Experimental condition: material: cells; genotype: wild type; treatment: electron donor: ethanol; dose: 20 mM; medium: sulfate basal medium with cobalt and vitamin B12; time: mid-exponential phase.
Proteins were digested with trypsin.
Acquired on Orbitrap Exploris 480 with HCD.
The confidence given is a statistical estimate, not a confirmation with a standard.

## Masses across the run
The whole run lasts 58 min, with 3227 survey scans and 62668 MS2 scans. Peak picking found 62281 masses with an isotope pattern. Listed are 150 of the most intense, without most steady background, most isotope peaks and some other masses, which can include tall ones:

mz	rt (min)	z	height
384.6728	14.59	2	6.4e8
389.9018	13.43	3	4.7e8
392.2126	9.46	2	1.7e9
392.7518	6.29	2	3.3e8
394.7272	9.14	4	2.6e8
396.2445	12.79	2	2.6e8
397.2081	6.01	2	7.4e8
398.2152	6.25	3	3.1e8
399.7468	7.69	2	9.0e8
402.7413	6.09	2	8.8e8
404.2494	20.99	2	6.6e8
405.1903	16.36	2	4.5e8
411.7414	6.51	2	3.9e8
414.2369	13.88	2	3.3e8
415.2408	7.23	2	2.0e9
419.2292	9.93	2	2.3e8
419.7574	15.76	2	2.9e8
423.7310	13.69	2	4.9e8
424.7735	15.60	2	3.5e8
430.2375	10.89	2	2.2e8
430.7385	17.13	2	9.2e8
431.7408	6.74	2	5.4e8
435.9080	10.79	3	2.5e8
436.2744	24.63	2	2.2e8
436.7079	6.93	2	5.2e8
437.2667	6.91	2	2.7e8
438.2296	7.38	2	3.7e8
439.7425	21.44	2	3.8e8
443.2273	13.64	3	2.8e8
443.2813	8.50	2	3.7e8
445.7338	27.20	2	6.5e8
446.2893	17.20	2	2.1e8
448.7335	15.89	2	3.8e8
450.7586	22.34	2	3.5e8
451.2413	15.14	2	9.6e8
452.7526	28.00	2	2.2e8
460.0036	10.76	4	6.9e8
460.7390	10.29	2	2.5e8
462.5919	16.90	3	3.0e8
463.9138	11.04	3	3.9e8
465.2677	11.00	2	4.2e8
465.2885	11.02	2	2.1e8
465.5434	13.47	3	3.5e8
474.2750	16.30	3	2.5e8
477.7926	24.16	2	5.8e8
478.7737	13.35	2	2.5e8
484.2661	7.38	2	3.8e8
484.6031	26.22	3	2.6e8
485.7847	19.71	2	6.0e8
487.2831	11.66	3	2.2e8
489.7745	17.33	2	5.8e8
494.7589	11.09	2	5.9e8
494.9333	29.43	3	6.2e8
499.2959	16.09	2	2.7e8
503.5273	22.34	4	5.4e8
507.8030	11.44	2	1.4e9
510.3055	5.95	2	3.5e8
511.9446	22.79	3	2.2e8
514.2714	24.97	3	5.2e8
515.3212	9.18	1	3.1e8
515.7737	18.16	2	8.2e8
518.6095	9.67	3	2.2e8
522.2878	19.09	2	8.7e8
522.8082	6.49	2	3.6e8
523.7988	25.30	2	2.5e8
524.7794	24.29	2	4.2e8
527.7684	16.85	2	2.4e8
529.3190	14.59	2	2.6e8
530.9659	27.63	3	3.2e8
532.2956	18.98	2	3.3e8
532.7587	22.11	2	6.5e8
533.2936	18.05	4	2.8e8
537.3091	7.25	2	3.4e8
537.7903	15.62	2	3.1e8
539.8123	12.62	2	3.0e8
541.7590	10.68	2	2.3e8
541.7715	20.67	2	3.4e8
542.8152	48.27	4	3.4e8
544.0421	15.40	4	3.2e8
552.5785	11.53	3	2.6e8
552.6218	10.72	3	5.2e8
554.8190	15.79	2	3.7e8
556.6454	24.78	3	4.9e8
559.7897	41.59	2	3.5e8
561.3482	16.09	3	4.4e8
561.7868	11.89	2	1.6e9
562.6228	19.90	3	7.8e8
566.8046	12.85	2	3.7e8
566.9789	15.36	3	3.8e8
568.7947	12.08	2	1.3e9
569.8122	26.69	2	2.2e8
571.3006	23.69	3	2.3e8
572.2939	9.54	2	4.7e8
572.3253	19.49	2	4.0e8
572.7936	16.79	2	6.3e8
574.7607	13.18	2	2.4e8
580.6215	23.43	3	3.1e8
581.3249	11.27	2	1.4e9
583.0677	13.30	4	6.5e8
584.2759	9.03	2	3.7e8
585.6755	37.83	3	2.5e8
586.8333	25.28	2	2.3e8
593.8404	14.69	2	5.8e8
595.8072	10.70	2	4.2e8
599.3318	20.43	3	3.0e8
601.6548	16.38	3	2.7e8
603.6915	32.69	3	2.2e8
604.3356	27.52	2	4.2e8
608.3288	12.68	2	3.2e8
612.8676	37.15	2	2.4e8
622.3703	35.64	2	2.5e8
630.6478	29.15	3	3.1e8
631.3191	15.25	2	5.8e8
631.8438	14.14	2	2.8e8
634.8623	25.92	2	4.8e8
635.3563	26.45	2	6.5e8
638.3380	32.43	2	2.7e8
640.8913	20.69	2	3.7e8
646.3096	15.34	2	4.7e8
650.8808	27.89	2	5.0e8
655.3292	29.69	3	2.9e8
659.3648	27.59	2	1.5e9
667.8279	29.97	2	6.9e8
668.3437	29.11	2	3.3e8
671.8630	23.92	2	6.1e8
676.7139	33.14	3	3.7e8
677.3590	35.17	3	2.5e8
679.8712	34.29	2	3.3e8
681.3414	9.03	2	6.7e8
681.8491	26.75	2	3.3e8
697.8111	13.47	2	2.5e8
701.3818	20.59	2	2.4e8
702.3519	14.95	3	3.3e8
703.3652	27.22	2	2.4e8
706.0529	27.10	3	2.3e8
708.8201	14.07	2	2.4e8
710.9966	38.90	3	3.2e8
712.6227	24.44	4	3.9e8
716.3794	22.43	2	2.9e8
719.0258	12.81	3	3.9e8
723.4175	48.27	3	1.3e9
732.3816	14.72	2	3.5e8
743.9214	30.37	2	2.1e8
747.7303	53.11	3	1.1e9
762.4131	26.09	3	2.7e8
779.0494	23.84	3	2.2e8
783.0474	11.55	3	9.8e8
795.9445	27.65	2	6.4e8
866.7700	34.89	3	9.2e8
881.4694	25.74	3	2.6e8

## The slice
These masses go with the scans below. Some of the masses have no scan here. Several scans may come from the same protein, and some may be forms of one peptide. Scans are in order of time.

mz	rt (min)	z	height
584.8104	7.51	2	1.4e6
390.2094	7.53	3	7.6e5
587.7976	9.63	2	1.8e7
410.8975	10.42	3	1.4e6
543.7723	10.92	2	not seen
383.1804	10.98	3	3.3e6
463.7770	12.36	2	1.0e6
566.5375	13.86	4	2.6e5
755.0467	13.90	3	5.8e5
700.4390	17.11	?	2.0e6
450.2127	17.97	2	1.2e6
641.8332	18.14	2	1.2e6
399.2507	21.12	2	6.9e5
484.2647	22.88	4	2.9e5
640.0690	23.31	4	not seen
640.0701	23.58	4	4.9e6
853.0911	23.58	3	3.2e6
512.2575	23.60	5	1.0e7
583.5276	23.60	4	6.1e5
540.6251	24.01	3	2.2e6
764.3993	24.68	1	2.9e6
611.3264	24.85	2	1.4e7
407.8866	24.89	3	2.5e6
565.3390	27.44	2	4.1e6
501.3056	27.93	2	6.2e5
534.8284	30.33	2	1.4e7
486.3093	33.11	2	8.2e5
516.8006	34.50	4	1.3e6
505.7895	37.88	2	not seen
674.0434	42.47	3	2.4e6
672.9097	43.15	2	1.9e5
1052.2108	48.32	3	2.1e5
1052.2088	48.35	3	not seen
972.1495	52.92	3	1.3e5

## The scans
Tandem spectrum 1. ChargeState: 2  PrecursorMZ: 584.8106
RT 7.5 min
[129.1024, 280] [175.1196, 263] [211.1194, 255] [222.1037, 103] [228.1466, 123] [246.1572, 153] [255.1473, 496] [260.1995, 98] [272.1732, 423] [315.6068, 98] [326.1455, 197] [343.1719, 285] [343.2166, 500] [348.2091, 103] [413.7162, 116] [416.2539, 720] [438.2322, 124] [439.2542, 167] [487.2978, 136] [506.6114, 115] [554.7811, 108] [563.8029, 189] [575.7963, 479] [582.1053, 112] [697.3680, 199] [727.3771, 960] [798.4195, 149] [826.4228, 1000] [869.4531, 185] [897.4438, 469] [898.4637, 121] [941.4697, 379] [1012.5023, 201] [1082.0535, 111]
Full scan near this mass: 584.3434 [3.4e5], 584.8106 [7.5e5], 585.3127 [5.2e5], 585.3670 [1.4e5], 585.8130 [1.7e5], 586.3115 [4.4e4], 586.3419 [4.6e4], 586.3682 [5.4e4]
Peak identities:
y1 +R: 175.1196
y2 +P: 272.1732
y7: 727.3771
y9 +DV: 941.4697
b2 +AR: 228.1466
b3 +D: 343.1719
b7: 697.3680
b9 +EA: 897.4438
y2-NH3: 255.1473
b2-NH3: 211.1194
b3-NH3: 326.1455
a9: 869.4531
p-H2O^2: 575.7963
Top hit: ARDVPSAEAPR
Assignment confidence: 0.99

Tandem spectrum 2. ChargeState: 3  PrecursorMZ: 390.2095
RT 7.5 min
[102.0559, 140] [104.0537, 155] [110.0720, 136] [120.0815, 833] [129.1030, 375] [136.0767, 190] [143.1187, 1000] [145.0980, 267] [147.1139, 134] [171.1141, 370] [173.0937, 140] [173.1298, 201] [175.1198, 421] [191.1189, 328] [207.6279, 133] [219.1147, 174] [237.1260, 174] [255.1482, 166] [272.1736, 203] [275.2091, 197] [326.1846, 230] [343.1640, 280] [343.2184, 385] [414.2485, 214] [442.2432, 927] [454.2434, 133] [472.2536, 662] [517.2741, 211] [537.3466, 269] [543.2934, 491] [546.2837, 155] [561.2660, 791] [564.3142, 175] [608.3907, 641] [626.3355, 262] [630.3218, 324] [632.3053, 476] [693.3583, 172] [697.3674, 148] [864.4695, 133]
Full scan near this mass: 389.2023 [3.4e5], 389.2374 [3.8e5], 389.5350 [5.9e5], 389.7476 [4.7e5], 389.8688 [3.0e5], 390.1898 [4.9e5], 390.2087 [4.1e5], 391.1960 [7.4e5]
The same neutral mass as scan 1, at another charge and at about the same time. The peaks in common include that scan's b7, y1 and y2.
Peak identities:
y1 +R: 175.1198
y2 +P: 272.1736
y4 +EA: 472.2536
y5 +A: 543.2934
y6 +S: 630.3218
b4: 442.2432
b6 +PS: 626.3355
b7 +A: 697.3674
y2-NH3: 255.1482
y3-NH3: 326.1846
y4-H2O: 454.2434
a4: 414.2485
immonium E: 102.0559
Top hit: ARDVPSAEAPR
Assignment confidence: 0.99

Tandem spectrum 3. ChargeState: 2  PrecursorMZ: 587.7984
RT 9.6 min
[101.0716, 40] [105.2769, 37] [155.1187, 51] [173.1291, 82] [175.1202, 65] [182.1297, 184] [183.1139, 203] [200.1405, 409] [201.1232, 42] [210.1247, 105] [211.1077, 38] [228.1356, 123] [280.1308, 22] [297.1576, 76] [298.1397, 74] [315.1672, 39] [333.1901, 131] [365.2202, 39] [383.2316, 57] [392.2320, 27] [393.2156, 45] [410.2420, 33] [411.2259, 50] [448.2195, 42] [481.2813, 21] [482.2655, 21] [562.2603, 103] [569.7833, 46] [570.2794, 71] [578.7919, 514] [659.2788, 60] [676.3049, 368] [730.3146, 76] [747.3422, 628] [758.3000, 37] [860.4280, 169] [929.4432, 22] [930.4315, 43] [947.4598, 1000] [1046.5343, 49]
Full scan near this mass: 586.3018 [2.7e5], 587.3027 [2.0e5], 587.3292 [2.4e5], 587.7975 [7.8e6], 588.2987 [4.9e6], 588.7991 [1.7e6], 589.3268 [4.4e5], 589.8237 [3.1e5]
Peak identities:
y1 +R: 175.1202
y3 +SA: 333.1901
y4 +D: 448.2195
y5 +N: 562.2603
y6 +N: 676.3049
y7 +A: 747.3422
y8 +L: 860.4280
y9 +S: 947.4598
y10 +V: 1046.5343
b2 +QV: 228.1356
b3 +S: 315.1672
b9: 929.4432
y6-NH3: 659.2788
y7-NH3: 730.3146
y9-NH3: 930.4315
b2-H2O: 210.1247
b2-NH3: 211.1077
b3-H2O: 297.1576
b3-NH3: 298.1397
b4-H2O: 410.2420
b4-NH3: 411.2259
b5-H2O: 481.2813
b5-NH3: 482.2655
a1: 101.0716
a2: 200.1405
p-H2O^2: 578.7919
int(SL-CO): 173.1291
int(SL-H2O): 183.1139
int(SL): 201.1232
Top hit: QVSLANNDSAR
Assignment confidence: 0.99

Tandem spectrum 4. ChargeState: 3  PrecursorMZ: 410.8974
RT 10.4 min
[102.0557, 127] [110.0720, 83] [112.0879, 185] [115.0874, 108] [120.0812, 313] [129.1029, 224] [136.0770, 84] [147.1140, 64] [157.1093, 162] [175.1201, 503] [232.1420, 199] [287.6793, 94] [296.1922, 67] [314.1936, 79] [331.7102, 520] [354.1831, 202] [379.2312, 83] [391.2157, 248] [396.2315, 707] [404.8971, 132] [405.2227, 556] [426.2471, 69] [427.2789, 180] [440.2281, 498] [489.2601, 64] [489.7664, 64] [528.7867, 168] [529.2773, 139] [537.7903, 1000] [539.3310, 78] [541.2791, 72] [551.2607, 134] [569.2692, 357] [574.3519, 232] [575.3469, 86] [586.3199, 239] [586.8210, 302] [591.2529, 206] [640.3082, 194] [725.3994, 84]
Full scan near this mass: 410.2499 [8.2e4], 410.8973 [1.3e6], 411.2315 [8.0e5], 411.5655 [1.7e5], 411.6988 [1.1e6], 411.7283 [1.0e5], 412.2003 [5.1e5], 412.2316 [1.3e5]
Peak identities:
y1 +R: 175.1201
y4^2 +FIR: 296.1922
y5^2 +A: 331.7102
y6^2 +E: 396.2315
y8^2 +AD: 489.2601
y9^2 +P: 537.7903
b4: 440.2281
b5 +E: 569.2692
b6 +A: 640.3082
b9^2 +FIR: 528.7867
y1-H2O: 157.1093
y2-NH3: 314.1936
y3-NH3: 427.2789
y4-NH3: 574.3519
y4-NH3^2: 287.6793
y9-NH3^2: 529.2773
b5-H2O: 551.2607
a5: 541.2791
p-H2O^3: 404.8971
p-NH3^3: 405.2227
immonium E: 102.0557
immonium R-NH3: 112.0879
immonium F: 120.0812
y8^2 iso1: 489.7664
Top hit: RPADEAFIRR
Assignment confidence: 0.99

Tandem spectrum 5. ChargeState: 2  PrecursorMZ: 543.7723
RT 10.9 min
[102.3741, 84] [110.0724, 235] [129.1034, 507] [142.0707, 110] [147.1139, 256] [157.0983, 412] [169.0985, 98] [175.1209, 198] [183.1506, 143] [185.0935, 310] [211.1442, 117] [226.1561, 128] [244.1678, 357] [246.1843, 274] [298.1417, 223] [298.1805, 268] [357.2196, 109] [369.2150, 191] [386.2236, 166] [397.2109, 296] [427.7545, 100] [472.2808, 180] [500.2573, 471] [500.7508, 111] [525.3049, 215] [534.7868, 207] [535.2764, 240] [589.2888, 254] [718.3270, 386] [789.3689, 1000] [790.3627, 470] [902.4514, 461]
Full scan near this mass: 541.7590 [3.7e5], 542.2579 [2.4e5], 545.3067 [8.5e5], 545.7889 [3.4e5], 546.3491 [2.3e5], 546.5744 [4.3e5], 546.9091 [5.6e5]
Peak identities:
y1 +K: 147.1139
y2 +P: 244.1678
y5 +TDE: 589.2888
y6 +E: 718.3270
y7 +A: 789.3689
y8 +L: 902.4514
y9^2 +P: 500.2573
b2 +SP: 185.0935
b3 +L: 298.1805
b4 +A: 369.2150
y1-H2O: 129.1034
y2-H2O: 226.1561
a2: 157.0983
int(PL-CO): 183.1506
int(PL): 211.1442
Top hit: SPLAETDEPK
Assignment confidence: 0.99

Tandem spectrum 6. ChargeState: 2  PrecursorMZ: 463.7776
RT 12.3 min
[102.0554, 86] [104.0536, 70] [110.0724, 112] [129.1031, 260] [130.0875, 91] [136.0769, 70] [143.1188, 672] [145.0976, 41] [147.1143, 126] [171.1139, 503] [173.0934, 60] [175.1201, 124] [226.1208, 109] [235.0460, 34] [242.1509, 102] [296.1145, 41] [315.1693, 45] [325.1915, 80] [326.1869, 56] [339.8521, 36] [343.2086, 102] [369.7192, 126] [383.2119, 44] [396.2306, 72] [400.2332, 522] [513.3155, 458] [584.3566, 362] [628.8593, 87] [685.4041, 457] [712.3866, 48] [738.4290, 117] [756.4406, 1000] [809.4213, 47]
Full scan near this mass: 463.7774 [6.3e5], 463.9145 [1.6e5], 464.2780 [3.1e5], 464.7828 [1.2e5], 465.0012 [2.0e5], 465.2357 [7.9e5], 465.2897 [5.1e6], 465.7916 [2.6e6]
Peak identities:
y1 +R: 175.1201
y3 +PA: 343.2086
y4 +G: 400.2332
y5 +L: 513.3155
y6 +A: 584.3566
y7 +T: 685.4041
y8 +A: 756.4406
b2 +AV: 171.1139
b3 +A: 242.1509
y3-NH3: 326.1869
y8-H2O: 738.4290
y8-H2O^2: 369.7192
b4-H2O: 325.1915
b5-H2O: 396.2306
a2: 143.1188
int(AT-CO): 145.0976
int(AT): 173.0934
int(GPA): 226.1208
Top hit: AVATALGPAR
Assignment confidence: 0.99

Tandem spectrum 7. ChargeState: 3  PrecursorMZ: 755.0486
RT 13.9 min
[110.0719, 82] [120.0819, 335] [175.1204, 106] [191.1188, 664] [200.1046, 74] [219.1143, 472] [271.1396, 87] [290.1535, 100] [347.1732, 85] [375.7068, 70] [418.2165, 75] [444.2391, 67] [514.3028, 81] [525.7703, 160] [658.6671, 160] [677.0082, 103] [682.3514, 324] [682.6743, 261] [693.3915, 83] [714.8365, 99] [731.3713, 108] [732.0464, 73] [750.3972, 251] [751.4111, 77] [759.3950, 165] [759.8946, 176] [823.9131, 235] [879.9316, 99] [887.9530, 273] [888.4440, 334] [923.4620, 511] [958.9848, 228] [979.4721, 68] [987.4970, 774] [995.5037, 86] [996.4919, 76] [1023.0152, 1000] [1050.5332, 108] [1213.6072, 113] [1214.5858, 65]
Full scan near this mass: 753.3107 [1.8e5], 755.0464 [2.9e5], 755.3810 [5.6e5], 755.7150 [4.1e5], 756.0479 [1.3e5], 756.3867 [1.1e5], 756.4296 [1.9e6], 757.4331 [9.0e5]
Peak identities:
y1 +R: 175.1204
y6: 693.3915
y7^2 +G: 375.7068
y8^2 +H: 444.2391
y9 +Y: 1050.5332
y9^2: 525.7703
y13^2: 759.3950
y14^2 +E: 823.9131
y15^2 +Q: 887.9530
y16^2 +A: 923.4620
y17^2 +A: 958.9848
y18^2 +G: 987.4970
y18^3: 658.6671
y19^2 +A: 1023.0152
y20^3 +F: 731.3713
b2 +AF: 219.1143
b3 +A: 290.1535
b4 +G: 347.1732
b5 +A: 418.2165
b12: 1213.6072
a2: 191.1188
int(AQ): 200.1046
immonium H: 110.0719
immonium F: 120.0819
y13^2 iso1: 759.8946
Top hit: AFAGAAQEVRPDYHGPQGHVR
Assignment confidence: 0.99

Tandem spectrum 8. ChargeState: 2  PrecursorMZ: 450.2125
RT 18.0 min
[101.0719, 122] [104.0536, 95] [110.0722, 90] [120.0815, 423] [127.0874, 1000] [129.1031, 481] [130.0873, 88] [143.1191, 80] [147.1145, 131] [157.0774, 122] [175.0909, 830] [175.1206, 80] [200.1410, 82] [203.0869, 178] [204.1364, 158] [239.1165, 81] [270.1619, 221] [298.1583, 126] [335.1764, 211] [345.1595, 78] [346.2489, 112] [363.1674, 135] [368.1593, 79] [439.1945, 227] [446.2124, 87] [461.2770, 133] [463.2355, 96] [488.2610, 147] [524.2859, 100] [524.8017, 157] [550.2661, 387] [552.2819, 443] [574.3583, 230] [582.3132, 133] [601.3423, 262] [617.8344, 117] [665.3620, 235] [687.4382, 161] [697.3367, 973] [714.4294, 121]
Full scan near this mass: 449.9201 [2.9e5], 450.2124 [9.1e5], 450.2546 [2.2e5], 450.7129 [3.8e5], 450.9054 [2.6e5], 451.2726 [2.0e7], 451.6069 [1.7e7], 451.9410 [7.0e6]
Peak identities:
y1 +K: 147.1145
y2 +G: 204.1364
y3 +M: 335.1764
y4 +Q: 463.2355
y5 +S: 550.2661
y6 +F: 697.3367
b2 +AM: 203.0869
y1-H2O: 129.1031
y1-NH3: 130.0873
y4-NH3: 446.2124
a2: 175.0909
int(FSQ-H2O): 345.1595
int(FSQ): 363.1674
immonium Q: 101.0719
immonium M: 104.0536
immonium F: 120.0815
Top hit: AMFSQMGK
Assignment confidence: 0.99

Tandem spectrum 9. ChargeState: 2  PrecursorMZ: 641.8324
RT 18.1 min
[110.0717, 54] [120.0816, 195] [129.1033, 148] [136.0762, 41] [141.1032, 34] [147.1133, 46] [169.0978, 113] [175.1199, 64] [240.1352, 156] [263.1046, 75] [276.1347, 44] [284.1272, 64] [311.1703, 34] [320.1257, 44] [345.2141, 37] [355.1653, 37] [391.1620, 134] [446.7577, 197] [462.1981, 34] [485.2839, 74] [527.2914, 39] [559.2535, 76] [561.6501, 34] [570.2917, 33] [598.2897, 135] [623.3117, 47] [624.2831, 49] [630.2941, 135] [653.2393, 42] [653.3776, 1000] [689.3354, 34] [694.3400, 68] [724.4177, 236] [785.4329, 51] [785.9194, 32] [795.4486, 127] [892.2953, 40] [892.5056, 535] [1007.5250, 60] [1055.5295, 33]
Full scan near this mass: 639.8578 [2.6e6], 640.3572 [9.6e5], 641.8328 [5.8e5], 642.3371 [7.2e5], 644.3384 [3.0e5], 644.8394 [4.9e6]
Peak identities:
y1 +R: 175.1199
y5: 485.2839
y7 +PA: 653.3776
y8 +A: 724.4177
y9 +A: 795.4486
y10 +P: 892.5056
y10^2: 446.7577
y11 +D: 1007.5250
b3 +AGF: 276.1347
b4 +D: 391.1620
b6 +PA: 559.2535
b7 +A: 630.2941
int(PA-CO): 141.1032
int(PA): 169.0978
int(PAA): 240.1352
int(FD): 263.1046
int(DPA): 284.1272
int(AAPA): 311.1703
int(GFD): 320.1257
int(DPAA): 355.1653
immonium F: 120.0816
Top hit: AGFDPAAPAPAAAR
Assignment confidence: 0.99

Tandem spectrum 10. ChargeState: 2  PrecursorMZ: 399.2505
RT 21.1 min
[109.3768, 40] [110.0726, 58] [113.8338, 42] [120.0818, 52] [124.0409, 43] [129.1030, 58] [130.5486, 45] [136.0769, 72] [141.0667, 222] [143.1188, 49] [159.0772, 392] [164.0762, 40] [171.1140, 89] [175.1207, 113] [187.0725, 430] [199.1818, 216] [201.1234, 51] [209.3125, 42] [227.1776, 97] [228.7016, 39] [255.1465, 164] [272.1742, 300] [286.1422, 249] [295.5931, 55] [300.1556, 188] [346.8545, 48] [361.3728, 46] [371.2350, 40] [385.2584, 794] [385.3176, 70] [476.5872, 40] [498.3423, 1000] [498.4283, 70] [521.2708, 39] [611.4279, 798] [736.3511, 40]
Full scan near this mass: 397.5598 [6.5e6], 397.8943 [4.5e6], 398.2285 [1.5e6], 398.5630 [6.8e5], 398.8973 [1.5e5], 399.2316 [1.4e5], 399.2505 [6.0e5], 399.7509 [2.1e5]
Peak identities:
y1 +R: 175.1207
y2 +P: 272.1742
y3 +L: 385.2584
y4 +I: 498.3423
y5 +L: 611.4279
b2 +GE: 187.0725
b3 +L: 300.1556
y2-NH3: 255.1465
a2: 159.0772
int(LI-CO): 199.1818
int(LI): 227.1776
Top hit: GELILPR
Assignment confidence: 0.99

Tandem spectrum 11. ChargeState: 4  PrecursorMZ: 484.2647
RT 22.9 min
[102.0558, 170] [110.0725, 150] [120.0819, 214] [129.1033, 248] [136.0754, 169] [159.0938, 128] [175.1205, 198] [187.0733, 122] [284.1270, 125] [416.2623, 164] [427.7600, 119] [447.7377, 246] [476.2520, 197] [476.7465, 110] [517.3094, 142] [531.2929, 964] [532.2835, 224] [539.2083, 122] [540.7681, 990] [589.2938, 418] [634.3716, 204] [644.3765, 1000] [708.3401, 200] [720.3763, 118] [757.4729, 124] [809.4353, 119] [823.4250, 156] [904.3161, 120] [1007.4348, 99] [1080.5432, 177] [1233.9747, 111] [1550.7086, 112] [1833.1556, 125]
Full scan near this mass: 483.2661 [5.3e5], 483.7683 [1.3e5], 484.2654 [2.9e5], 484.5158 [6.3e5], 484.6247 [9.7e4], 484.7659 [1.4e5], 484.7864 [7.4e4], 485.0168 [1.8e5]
Peak identities:
y1 +R: 175.1205
y3 +QL: 416.2623
y4 +D: 531.2929
y5 +L: 644.3765
y6 +L: 757.4729
y7^2 +P: 427.7600
b7: 823.4250
b8^2 +A: 447.7377
b9^2 +G: 476.2520
b10 +E: 1080.5432
b10^2: 540.7681
b11^2 +P: 589.2938
int(GE): 187.0733
int(GEP): 284.1270
immonium E: 102.0558
immonium H: 110.0725
immonium W: 159.0938
Top hit: WKHAQTAAGEPLLDQLR
Assignment confidence: 0.99

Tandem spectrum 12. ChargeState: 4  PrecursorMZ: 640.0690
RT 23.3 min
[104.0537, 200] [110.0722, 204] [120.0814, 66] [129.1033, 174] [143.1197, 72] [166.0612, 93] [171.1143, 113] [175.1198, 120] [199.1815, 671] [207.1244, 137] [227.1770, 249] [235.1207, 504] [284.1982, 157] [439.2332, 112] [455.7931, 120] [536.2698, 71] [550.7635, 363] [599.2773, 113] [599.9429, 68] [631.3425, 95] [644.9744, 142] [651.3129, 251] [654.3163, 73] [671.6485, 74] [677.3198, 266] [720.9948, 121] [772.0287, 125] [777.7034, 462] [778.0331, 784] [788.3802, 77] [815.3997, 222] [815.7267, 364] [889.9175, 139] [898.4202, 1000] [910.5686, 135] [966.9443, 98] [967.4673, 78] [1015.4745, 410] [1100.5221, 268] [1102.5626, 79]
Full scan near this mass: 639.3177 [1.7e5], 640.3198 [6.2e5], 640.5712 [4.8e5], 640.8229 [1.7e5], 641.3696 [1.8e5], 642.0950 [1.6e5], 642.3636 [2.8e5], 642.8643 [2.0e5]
Peak identities:
y1 +R: 175.1198
y3 +YT: 439.2332
y5 +PD: 651.3129
y6 +H: 788.3802
y9 +PTN: 1100.5221
y9^2: 550.7635
y15^2: 898.4202
y15^3: 599.2773
y16^2 +H: 966.9443
y16^3: 644.9744
y17^2 +P: 1015.4745
y17^3: 677.3198
y18^3 +M: 720.9948
y20^3 +GL: 777.7034
y21^3 +L: 815.3997
b2 +IL: 227.1770
b3 +G: 284.1982
y15-NH3^2: 889.9175
a2: 199.1815
int(LG-CO): 143.1197
int(LG): 171.1143
int(PH-CO): 207.1244
int(PH): 235.1207
immonium M: 104.0537
immonium H: 110.0722
immonium F: 120.0814
y20^3 iso1: 778.0331
y21^3 iso1: 815.7267
Top hit: ILGLMPHPEAFNHPTNHPDYTR
Assignment confidence: 0.99

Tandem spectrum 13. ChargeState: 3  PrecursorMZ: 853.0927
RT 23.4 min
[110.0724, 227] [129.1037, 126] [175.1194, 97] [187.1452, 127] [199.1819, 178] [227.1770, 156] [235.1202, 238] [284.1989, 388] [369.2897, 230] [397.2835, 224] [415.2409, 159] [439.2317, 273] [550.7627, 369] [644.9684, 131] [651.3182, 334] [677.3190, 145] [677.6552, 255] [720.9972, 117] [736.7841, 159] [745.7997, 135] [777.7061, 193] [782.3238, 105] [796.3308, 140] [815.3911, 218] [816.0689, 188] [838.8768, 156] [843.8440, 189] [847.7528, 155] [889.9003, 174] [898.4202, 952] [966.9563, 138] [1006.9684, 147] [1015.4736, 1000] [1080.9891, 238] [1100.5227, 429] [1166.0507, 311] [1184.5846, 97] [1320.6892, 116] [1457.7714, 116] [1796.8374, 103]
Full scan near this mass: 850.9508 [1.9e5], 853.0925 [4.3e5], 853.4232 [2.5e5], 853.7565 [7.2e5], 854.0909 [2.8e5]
The same neutral mass as scan 12, at another charge and at about the same time. Recurring here: scan 12's y5, y9, y9^2, y15^2, y16^2, y17^2, y20^3 and y21^3.
Peak identities:
y1 +R: 175.1194
y3 +YT: 439.2317
y5 +PD: 651.3182
y9: 1100.5227
y9^2: 550.7627
y15^2: 898.4202
y16^2 +H: 966.9563
y17^2 +P: 1015.4736
y18^2 +M: 1080.9891
y20^2 +GL: 1166.0507
y20^3: 777.7061
y21^3 +L: 815.3911
b2 +IL: 227.1770
b3 +G: 284.1989
b4 +L: 397.2835
b12: 1320.6892
y15-NH3^2: 889.9003
y17-NH3^2: 1006.9684
a2: 199.1819
a4: 369.2897
int(PH): 235.1202
int(LGLM): 415.2409
immonium H: 110.0724
Top hit: ILGLMPHPEAFNHPTNHPDYTR
Assignment confidence: 0.99

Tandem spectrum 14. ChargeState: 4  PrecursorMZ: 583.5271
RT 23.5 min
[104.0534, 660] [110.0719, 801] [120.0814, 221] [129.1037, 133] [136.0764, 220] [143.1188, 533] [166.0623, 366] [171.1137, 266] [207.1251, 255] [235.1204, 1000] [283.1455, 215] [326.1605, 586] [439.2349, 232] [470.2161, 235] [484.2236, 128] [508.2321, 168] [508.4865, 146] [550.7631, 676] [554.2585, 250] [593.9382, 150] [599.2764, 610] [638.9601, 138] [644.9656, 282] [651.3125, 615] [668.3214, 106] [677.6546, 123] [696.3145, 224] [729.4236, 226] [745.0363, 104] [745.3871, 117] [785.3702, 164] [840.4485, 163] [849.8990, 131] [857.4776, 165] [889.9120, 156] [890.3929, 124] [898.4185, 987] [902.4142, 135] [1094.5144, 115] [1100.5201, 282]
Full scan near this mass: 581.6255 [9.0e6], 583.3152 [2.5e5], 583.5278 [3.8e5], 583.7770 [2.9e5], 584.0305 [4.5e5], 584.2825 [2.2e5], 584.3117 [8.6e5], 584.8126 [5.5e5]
Compared with scan 12, this peptide measures about 226.17 Da lighter. The peaks in common include scan 12's y3, y5, y9, y9^2, y15^2, y15^3 and y16^3.
Peak identities:
y3 +YTR: 439.2349
y4 +D: 554.2585
y5 +P: 651.3125
y5^2: 326.1605
y7 +NH: 902.4142
y9 +PT: 1100.5201
y9^2: 550.7631
y13^2: 785.3702
y14^2 +E: 849.8990
y15^2 +P: 898.4185
y15^3: 599.2764
y16^3 +H: 644.9656
b2 +GL: 171.1137
b10: 1094.5144
y15-NH3^2: 889.9120
a2: 143.1188
int(PH-CO): 207.1251
int(PH): 235.1204
int(AFNH): 470.2161
int(PEAFNH): 696.3145
immonium M: 104.0534
immonium H: 110.0719
immonium F: 120.0814
immonium Y: 136.0764
Top hit: GLMPHPEAFNHPTNHPDYTR
Assignment confidence: 0.99

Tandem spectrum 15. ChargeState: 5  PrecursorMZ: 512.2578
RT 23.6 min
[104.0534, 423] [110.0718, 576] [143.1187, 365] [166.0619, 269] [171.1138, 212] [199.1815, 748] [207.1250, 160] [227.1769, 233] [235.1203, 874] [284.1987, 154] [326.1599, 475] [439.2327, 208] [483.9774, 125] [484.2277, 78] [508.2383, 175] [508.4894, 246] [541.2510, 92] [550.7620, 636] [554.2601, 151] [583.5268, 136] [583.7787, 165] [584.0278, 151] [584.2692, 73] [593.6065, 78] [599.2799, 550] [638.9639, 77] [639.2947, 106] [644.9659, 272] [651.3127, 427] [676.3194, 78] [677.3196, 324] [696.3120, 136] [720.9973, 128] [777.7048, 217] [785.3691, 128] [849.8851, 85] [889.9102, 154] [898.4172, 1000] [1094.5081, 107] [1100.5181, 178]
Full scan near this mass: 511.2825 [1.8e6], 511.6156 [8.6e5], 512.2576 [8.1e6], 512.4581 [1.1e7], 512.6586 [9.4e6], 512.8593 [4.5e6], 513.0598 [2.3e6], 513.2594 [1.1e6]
Same neutral mass as scan 13, in a different charge state and at about the same time. Shared peaks include scan 13's b2, b3, y3, y5, y9, y9^2, y15^2 and y20^3.
Peak identities:
y3 +YTR: 439.2327
y4 +D: 554.2601
y5 +P: 651.3127
y5^2: 326.1599
y9: 1100.5181
y9^2: 550.7620
y11^2 +NH: 676.3194
y13^2 +AF: 785.3691
y14^2 +E: 849.8851
y15^2 +P: 898.4172
y15^3: 599.2799
y16^3 +H: 644.9659
y17^3 +P: 677.3196
y18^3 +M: 720.9973
y20^3 +GL: 777.7048
b2 +IL: 227.1769
b3 +G: 284.1987
y15-NH3^2: 889.9102
a2: 199.1815
int(LG-CO): 143.1187
int(LG): 171.1138
int(PH-CO): 207.1250
int(PH): 235.1203
int(PEAFNH): 696.3120
immonium M: 104.0534
immonium H: 110.0718
Top hit: ILGLMPHPEAFNHPTNHPDYTR
Assignment confidence: 0.99

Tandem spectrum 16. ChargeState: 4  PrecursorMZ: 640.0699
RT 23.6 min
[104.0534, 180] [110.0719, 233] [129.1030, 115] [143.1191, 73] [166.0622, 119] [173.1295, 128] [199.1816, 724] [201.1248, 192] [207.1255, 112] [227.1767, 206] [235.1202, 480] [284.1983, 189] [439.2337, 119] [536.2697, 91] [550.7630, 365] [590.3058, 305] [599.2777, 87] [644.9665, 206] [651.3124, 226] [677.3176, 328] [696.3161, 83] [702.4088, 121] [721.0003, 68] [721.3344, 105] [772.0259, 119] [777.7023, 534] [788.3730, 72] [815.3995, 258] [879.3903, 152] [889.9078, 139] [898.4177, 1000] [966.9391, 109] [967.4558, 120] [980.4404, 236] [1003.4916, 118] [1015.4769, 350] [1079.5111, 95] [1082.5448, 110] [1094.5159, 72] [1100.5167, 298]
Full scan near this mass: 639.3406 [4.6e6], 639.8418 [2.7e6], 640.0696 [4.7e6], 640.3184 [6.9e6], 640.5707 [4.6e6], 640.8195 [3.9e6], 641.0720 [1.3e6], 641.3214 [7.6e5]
The same neutral mass as scan 15, in a different charge state and at about the same time. Recurring here: scan 15's y9, y9^2, y15^2, y15^3, y16^3, y17^3, y18^3 and y20^3.
Peak identities:
y3 +YTR: 439.2337
y5 +PD: 651.3124
y6 +H: 788.3730
y9 +PTN: 1100.5167
y9^2: 550.7630
y15^2: 898.4177
y15^3: 599.2777
y16^2 +H: 966.9391
y16^3: 644.9665
y17^2 +P: 1015.4769
y17^3: 677.3176
y18^3 +M: 721.0003
y20^3 +GL: 777.7023
y21^3 +L: 815.3995
b2 +IL: 227.1767
b3 +G: 284.1983
y15-NH3^2: 889.9078
a2: 199.1816
int(PH-CO): 207.1255
int(PH): 235.1202
int(PEAFNH): 696.3161
immonium M: 104.0534
immonium H: 110.0719
y18^3 iso1: 721.3344
Top hit: ILGLMPHPEAFNHPTNHPDYTR
Assignment confidence: 0.99

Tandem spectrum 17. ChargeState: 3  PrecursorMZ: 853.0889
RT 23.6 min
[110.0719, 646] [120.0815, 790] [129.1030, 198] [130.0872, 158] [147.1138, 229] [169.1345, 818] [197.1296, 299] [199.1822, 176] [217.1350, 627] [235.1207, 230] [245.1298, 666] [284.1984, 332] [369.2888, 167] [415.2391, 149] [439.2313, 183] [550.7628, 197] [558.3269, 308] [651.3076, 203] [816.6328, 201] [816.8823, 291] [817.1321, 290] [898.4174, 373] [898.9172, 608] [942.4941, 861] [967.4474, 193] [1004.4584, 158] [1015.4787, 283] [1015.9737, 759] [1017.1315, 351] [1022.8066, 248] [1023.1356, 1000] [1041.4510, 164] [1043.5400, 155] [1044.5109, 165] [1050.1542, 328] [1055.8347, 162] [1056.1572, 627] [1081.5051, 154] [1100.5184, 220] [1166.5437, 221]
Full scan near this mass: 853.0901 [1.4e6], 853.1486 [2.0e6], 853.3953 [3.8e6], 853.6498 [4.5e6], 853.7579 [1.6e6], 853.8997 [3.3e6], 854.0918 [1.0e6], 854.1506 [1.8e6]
The same neutral mass as scan 12, in a different charge state and at about the same time. The peaks in common include that scan's b3, y3, y5, y9, y9^2, y15^2 and y17^2.
Peak identities:
y3 +YTR: 439.2313
y5 +PD: 651.3076
y9: 1100.5184
y9^2: 550.7628
y15^2: 898.4174
y17^2 +PH: 1015.4787
b3 +ILG: 284.1984
a2: 199.1822
int(LGLM): 415.2391
immonium H: 110.0719
immonium F: 120.0815
y15^2 iso1: 898.9172
Top hit: ILGLMPHPEAFNHPTNHPDYTR
Assignment confidence: 0.90

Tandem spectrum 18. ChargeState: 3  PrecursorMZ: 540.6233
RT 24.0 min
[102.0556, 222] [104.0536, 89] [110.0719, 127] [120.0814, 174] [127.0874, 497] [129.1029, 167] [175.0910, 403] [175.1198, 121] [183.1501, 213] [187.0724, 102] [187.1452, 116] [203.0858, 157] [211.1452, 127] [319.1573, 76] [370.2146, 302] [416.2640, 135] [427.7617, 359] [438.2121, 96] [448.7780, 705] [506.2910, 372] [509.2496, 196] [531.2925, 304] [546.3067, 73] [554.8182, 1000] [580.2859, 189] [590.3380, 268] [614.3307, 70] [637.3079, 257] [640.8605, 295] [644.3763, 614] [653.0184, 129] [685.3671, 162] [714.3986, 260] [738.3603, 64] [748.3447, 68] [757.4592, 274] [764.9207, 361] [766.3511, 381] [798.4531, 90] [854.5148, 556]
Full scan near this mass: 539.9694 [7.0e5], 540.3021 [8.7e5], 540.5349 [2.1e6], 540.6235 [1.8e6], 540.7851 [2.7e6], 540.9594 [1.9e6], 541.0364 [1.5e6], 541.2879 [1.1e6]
Relative to scan 11, this peptide measures about 314.18 Da lighter. Recurring here: that scan's y1, y3, y4, y5, y6 and y7^2. Shifted by that mass, divided by the ion's charge: that scan's b7 to 509.2496 (b5 here), b9^2 to 319.1573 (b7^2 here), b10 to 766.3511 (b8 here).
Peak identities:
y1 +R: 175.1198
y3 +QL: 416.2640
y4 +D: 531.2925
y5 +L: 644.3763
y6 +L: 757.4592
y7 +P: 854.5148
y7^2: 427.7617
b4: 438.2121
b5 +A: 509.2496
b6 +A: 580.2859
b7 +G: 637.3079
b7^2: 319.1573
b8 +E: 766.3511
b8-H2O: 748.3447
a8: 738.3603
immonium E: 102.0556
immonium H: 110.0719
Top hit: HAQTAAGEPLLDQLR
Assignment confidence: 0.99

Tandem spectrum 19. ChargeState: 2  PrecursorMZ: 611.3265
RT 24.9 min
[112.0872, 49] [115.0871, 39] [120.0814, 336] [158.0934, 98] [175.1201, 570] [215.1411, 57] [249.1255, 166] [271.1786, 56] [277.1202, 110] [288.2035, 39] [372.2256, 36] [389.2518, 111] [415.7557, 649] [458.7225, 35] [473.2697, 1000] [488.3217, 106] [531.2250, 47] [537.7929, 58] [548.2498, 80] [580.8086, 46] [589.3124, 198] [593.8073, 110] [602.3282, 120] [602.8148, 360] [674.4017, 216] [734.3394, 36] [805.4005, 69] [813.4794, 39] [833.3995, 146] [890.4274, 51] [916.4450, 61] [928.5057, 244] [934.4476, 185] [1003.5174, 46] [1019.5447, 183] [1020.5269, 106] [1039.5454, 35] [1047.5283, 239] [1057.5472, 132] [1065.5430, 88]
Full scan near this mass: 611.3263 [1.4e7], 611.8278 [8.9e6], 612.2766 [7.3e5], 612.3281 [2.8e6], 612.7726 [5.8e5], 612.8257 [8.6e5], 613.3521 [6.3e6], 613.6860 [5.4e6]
Peak identities:
y1 +R: 175.1201
y2 +L: 288.2035
y3 +T: 389.2518
y4 +V: 488.3217
y5 +W: 674.4017
y6^2 +R: 415.7557
y7^2 +D: 473.2697
y8^2 +E: 537.7929
b2 +FE: 277.1202
b4 +DR: 548.2498
b6 +WV: 833.3995
b7 +T: 934.4476
b8 +L: 1047.5283
y1-NH3: 158.0934
y2-NH3: 271.1786
y3-NH3: 372.2256
y6-NH3: 813.4794
y7-NH3: 928.5057
y8-NH3: 1057.5472
b4-NH3: 531.2250
b7-H2O: 916.4450
b7-H2O^2: 458.7225
a2: 249.1255
a6: 805.4005
p-NH3^2: 602.8148
int(TL): 215.1411
immonium R-NH3: 112.0872
immonium F: 120.0814
Top hit: FEDRWVTLR
Assignment confidence: 0.99

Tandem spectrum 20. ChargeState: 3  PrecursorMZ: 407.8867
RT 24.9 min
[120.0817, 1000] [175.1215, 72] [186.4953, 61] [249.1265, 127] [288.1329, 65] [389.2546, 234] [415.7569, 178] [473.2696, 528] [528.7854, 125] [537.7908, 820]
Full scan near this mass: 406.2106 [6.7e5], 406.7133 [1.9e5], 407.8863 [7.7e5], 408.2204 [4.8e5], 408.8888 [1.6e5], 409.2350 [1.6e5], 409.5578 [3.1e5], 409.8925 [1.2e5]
The same neutral mass as scan 19, at another charge and at about the same time. Shared peaks include that scan's y1, y3, y6^2, y7^2 and y8^2.
Peak identities:
y1 +R: 175.1215
y3 +TL: 389.2546
y6^2 +RWV: 415.7569
y7^2 +D: 473.2696
y8^2 +E: 537.7908
y8-H2O^2: 528.7854
a2: 249.1265
immonium F: 120.0817
Top hit: FEDRWVTLR
Assignment confidence: 0.99

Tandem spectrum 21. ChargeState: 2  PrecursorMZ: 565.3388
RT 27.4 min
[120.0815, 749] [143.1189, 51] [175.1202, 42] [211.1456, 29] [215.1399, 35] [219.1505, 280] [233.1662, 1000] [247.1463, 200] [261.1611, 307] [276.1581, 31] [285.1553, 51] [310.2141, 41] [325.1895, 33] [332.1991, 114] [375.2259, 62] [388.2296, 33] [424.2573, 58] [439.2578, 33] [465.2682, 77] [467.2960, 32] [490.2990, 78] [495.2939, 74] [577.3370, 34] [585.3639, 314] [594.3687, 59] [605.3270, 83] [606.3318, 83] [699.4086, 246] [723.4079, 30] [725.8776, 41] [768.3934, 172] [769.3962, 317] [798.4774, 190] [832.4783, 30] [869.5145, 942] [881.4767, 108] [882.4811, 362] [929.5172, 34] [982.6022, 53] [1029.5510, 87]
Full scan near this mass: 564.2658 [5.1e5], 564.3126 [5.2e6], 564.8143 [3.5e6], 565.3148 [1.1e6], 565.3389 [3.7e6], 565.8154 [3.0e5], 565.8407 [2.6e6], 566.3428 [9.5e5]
Peak identities:
y2 +EK: 276.1581
y3 +V: 375.2259
y5 +PL: 585.3639
y6 +N: 699.4086
y7 +V: 798.4774
y8 +A: 869.5145
y9 +I: 982.6022
b2 +FI: 261.1611
b3 +A: 332.1991
a2: 233.1662
int(PL): 211.1456
int(AVN): 285.1553
int(PLV): 310.2141
int(NPL): 325.1895
int(VNPL): 424.2573
int(PLVE): 439.2578
immonium F: 120.0815
Top hit: FIAVNPLVEK
Assignment confidence: 0.99
Looks chimeric with: VFIYDTTLR/2 at m/z 564.32, with y1 175.1202, b2 247.1463, y4 490.2990, y5 605.3270, y6 768.3934, y7 881.4767

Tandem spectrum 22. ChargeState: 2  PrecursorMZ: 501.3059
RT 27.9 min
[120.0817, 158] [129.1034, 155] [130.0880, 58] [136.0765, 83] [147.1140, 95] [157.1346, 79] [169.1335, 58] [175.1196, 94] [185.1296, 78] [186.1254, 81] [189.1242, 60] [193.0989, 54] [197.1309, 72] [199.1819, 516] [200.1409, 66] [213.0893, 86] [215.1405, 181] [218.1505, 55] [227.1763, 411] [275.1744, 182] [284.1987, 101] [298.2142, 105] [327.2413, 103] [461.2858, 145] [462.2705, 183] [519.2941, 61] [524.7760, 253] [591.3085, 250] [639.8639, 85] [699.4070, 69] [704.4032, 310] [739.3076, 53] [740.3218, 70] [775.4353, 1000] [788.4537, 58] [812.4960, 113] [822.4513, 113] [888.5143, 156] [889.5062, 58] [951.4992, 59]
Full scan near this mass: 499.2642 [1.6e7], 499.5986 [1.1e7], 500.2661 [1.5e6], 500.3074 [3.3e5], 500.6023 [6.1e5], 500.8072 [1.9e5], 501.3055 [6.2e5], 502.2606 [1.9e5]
Peak identities:
y1 +R: 175.1196
y4 +SLS: 462.2705
y5 +E: 591.3085
y6 +L: 704.4032
y7 +A: 775.4353
y8 +L: 888.5143
b2 +LL: 227.1763
b3 +A: 298.2142
a2: 199.1819
int(LA-CO): 157.1346
int(LA): 185.1296
Top hit: LLALESLSR
Assignment confidence: 0.99

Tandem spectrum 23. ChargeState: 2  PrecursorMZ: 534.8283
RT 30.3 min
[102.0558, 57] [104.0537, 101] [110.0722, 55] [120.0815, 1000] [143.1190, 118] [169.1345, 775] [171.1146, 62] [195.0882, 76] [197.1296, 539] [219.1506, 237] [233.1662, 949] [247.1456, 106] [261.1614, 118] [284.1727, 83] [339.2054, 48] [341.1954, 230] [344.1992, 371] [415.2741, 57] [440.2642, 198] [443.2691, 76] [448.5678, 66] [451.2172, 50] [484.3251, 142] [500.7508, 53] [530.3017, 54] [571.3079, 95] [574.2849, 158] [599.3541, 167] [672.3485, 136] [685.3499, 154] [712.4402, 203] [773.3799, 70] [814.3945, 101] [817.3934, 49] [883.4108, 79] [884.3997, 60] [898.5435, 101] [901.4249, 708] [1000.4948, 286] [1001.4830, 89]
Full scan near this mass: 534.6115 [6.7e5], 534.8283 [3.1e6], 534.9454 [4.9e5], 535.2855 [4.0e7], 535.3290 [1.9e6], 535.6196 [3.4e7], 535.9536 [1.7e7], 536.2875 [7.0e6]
Peak identities:
y4: 484.3251
y5 +D: 599.3541
y6 +I: 712.4402
y8 +SV: 898.5435
b2 +GL: 171.1146
b4-H2O: 339.2054
a2: 143.1190
Top hit: GLSVIDLPVR
Assignment confidence: 0.90
Looks chimeric with: FIPVFVSENMVGHK/3 at m/z 535.29, with b2 261.1614, y2 284.1727, y3 341.1954, y4 440.2642, y5 571.3079, y6 685.3499, y7 814.3945, y8 901.4249, y9 1000.4948

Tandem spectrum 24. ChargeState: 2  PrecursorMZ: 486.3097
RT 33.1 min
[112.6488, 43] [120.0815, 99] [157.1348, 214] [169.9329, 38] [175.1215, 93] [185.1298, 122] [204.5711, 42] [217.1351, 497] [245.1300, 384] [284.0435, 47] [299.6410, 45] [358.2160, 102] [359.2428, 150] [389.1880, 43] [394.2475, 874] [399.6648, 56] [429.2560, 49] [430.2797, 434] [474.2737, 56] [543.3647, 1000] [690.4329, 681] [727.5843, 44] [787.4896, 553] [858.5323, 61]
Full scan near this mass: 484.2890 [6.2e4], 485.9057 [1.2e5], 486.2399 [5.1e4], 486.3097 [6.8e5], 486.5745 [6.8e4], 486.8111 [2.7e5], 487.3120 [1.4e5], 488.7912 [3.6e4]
Peak identities:
y1 +R: 175.1215
y3 +LA: 359.2428
y4 +A: 430.2797
y5 +L: 543.3647
y6 +F: 690.4329
y7 +P: 787.4896
y7^2: 394.2475
y8 +A: 858.5323
b2 +LA: 185.1298
b4 +PF: 429.2560
a2: 157.1348
int(PF-CO): 217.1351
int(PF): 245.1300
int(PFL): 358.2160
immonium F: 120.0815
Top hit: LAPFLALAR
Assignment confidence: 0.99

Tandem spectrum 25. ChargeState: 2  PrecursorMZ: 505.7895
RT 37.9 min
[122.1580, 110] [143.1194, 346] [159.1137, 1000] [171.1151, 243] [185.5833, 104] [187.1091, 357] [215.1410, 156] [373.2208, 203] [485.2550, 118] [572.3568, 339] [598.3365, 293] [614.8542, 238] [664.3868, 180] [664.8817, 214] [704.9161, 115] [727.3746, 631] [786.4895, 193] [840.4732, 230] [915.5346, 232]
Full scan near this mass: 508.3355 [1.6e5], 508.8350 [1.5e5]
Peak identities:
y3 +FYR: 485.2550
y4 +L: 598.3365
y5 +E: 727.3746
y6 +I: 840.4732
b2 +GL: 171.1151
a2: 143.1194
Top hit: GLIELFYR
Assignment confidence: 0.99

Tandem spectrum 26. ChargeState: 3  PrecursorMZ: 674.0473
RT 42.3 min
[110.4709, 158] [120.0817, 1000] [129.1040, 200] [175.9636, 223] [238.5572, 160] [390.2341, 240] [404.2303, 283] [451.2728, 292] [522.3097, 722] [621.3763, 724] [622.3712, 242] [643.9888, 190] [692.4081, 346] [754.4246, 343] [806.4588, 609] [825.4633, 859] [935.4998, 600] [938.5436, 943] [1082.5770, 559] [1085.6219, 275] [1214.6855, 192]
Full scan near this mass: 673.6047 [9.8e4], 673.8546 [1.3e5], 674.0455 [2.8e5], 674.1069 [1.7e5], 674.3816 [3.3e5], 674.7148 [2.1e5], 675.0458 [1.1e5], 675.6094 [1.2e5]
Peak identities:
y3 +YLR: 451.2728
y4 +A: 522.3097
y5 +V: 621.3763
y6 +A: 692.4081
y7 +N: 806.4588
y8 +E: 935.4998
y9 +F: 1082.5770
b8: 754.4246
b9 +A: 825.4633
b10 +L: 938.5436
b11 +F: 1085.6219
b12 +E: 1214.6855
b9-H2O^2: 404.2303
immonium F: 120.0817
Top hit: GARPTLGTALFENAVAYLR
Assignment confidence: 0.90

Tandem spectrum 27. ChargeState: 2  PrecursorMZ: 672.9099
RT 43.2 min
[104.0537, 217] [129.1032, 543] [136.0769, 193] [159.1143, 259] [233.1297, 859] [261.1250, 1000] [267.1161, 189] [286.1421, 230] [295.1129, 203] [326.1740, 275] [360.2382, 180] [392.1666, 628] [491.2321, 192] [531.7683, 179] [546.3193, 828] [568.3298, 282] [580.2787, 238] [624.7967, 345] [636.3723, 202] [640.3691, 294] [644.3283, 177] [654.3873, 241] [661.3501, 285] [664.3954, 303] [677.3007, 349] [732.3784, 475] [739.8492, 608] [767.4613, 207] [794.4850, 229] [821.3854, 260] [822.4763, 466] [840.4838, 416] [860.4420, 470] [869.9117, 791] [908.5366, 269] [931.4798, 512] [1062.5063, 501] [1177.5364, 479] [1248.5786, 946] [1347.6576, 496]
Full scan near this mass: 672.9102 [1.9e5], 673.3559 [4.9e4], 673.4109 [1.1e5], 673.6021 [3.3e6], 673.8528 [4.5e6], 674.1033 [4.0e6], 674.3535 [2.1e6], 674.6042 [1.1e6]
Peak identities:
y5: 568.3298
y7 +LI: 794.4850
y8 +N: 908.5366
b6: 664.3954
y1-H2O: 129.1032
Top hit: (pyro)-QVLLNLIHNGLK
Assignment confidence: 0.70
Looks chimeric with: SVKPLDLSLPYMVADMAQADWGRK/4 at m/z 673.60, with y3 360.2382, b6 640.3691, y6 732.3784, b8 840.4838, y7 860.4420, y8 931.4798, y10 1177.5364, y11 1248.5786

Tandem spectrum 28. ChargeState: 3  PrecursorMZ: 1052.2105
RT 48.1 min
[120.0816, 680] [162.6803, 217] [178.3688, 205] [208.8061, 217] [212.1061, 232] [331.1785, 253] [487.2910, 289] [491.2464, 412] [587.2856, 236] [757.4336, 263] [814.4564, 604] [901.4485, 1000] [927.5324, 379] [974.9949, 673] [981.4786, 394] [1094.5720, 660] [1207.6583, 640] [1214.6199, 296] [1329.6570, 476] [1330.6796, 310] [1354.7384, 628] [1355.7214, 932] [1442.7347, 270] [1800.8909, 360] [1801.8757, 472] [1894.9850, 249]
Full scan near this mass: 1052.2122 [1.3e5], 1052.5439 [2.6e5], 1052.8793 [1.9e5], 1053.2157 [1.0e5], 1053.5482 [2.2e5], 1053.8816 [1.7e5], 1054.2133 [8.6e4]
Peak identities:
y5: 487.2910
y8 +AAQ: 757.4336
y9 +G: 814.4564
y10 +L: 927.5324
y13 +GDD: 1214.6199
y14 +D: 1329.6570
y15 +L: 1442.7347
y19: 1800.8909
b8: 981.4786
b8^2: 491.2464
b9 +L: 1094.5720
b10 +I: 1207.6583
b11 +F: 1354.7384
int(PGG): 212.1061
int(PGGFLD): 587.2856
immonium F: 120.0816
Top hit: TRIDAYNFLIFPGGFLDGDDLGAAQAAAVR
Assignment confidence: 0.90

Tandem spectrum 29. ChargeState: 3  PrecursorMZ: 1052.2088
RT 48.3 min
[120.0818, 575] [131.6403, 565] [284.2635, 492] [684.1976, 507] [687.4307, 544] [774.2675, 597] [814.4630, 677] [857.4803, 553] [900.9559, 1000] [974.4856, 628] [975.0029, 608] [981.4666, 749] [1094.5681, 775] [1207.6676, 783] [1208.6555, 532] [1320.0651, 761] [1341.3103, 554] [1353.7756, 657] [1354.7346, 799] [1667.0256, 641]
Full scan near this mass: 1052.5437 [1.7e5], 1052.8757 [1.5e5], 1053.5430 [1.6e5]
Same precursor as scan 28 and at about the same time. Shared peaks include scan 28's b8, b9, b10, b11 and y9.
Peak identities:
y9: 814.4630
y19^2: 900.9559
y20^2 +F: 974.4856
b8: 981.4666
b9 +L: 1094.5681
b10 +I: 1207.6676
b11 +F: 1354.7346
immonium F: 120.0818
Top hit: TRIDAYNFLIFPGGFLDGDDLGAAQAAAVR
Assignment confidence: 0.60

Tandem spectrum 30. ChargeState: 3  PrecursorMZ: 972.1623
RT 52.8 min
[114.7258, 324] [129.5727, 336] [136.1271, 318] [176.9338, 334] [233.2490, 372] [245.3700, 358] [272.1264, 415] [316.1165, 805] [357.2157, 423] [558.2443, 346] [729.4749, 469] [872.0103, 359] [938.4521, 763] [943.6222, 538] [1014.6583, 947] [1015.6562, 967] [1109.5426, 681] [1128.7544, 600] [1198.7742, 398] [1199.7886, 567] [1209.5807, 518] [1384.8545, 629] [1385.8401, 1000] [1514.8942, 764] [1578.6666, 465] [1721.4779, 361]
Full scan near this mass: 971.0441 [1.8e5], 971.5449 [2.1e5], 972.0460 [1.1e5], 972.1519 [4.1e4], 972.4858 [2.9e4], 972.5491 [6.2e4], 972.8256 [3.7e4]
Peak identities: none made
Top hit: no confident match

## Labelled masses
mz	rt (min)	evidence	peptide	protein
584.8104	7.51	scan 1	ARDVPSAEAPR	histidine kinase (A0A4P6HJS1)
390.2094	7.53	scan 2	ARDVPSAEAPR	histidine kinase (A0A4P6HJS1)
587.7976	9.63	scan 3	QVSLANNDSAR	Phosphoribosylformylglycinamidine synthase (A0A4P6HRH7)
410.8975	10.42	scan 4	RPADEAFIRR	DNA 3'-5' helicase (A0A4P6HHW3)
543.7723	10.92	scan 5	SPLAETDEPK	histidine kinase (A0A4P6HJS1)
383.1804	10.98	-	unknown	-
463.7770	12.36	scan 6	AVATALGPAR	DNA 3'-5' helicase (A0A4P6HHW3)
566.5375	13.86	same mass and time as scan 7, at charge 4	AFAGAAQEVRPDYHGPQGHVR	DNA 3'-5' helicase (A0A4P6HHW3)
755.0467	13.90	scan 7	AFAGAAQEVRPDYHGPQGHVR	DNA 3'-5' helicase (A0A4P6HHW3)
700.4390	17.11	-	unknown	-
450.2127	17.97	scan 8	AMFSQMGK	Metal-dependent hydrolase (A0A4P6HL90)
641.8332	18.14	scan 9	AGFDPAAPAPAAAR	DNA 3'-5' helicase (A0A4P6HHW3)
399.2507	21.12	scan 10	GELILPR	Metal-dependent hydrolase (A0A4P6HL90)
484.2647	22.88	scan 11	WKHAQTAAGEPLLDQLR	Phosphoribosylformylglycinamidine synthase (A0A4P6HRH7)
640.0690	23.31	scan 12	ILGLMPHPEAFNHPTNHPDYTR	Phosphoribosylformylglycinamidine synthase (A0A4P6HRH7)
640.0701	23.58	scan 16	ILGLMPHPEAFNHPTNHPDYTR	Phosphoribosylformylglycinamidine synthase (A0A4P6HRH7)
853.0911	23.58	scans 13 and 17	ILGLMPHPEAFNHPTNHPDYTR	Phosphoribosylformylglycinamidine synthase (A0A4P6HRH7)
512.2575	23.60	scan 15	ILGLMPHPEAFNHPTNHPDYTR	Phosphoribosylformylglycinamidine synthase (A0A4P6HRH7)
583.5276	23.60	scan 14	GLMPHPEAFNHPTNHPDYTR	Phosphoribosylformylglycinamidine synthase (A0A4P6HRH7)
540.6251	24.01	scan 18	HAQTAAGEPLLDQLR	Phosphoribosylformylglycinamidine synthase (A0A4P6HRH7)
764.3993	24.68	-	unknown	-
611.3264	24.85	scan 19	FEDRWVTLR	Phosphoribosylformylglycinamidine synthase (A0A4P6HRH7)
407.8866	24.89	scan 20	FEDRWVTLR	Phosphoribosylformylglycinamidine synthase (A0A4P6HRH7)
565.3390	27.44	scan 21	FIAVNPLVEK	Metal-dependent hydrolase (A0A4P6HL90)
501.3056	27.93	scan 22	LLALESLSR	DNA 3'-5' helicase (A0A4P6HHW3)
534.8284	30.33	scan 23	GLSVIDLPVR	Phosphoribosylformylglycinamidine synthase (A0A4P6HRH7)
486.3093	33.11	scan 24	LAPFLALAR	DNA 3'-5' helicase (A0A4P6HHW3)
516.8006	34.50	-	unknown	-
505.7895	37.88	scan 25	GLIELFYR	histidine kinase (A0A4P6HJS1)
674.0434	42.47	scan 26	GARPTLGTALFENAVAYLR	Phosphoribosylformylglycinamidine synthase (A0A4P6HRH7)
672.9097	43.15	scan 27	(pyro)-QVLLNLIHNGLK (uncertain)	histidine kinase (A0A4P6HJS1), if the peptide is right
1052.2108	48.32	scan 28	TRIDAYNFLIFPGGFLDGDDLGAAQAAAVR	Phosphoribosylformylglycinamidine synthase (A0A4P6HRH7)
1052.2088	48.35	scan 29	TRIDAYNFLIFPGGFLDGDDLGAAQAAAVR (uncertain)	Phosphoribosylformylglycinamidine synthase (A0A4P6HRH7), if the peptide is right
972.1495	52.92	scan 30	unknown	-

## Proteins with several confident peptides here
- Scans 1, 2, 5 and 25: 3 peptides of histidine kinase (C3Y92_07685, A0A4P6HJS1, Solidesulfovibrio carbinolicus). These scans cover residues 2-12, 68-77 and 139-146 of its 540 residues. Scan 27 may belong here too.
- Scans 3, 11, 12, 13, 14, 15, 16, 17, 18, 19, 20, 23, 26 and 28: 9 peptides of Phosphoribosylformylglycinamidine synthase (C3Y92_11965, A0A4P6HRH7, Solidesulfovibrio carbinolicus). These scans cover residues 45-91, 127-146, 158-167 and 227-267 of its 270 residues. Scan 29 may belong here too.
- Scans 4, 6, 7, 9, 22 and 24: 6 peptides of DNA 3'-5' helicase (C3Y92_04910, A0A4P6HHW3, Solidesulfovibrio carbinolicus). These scans cover residues 307-315, 382-390, 488-508, 681-690 and 923-946 of its 1060 residues.
- Scans 8, 10 and 21: 3 peptides of Metal-dependent hydrolase (C3Y92_12235, A0A4P6HL90, Solidesulfovibrio carbinolicus). These scans cover residues 284-293 and 316-330 of its 341 residues.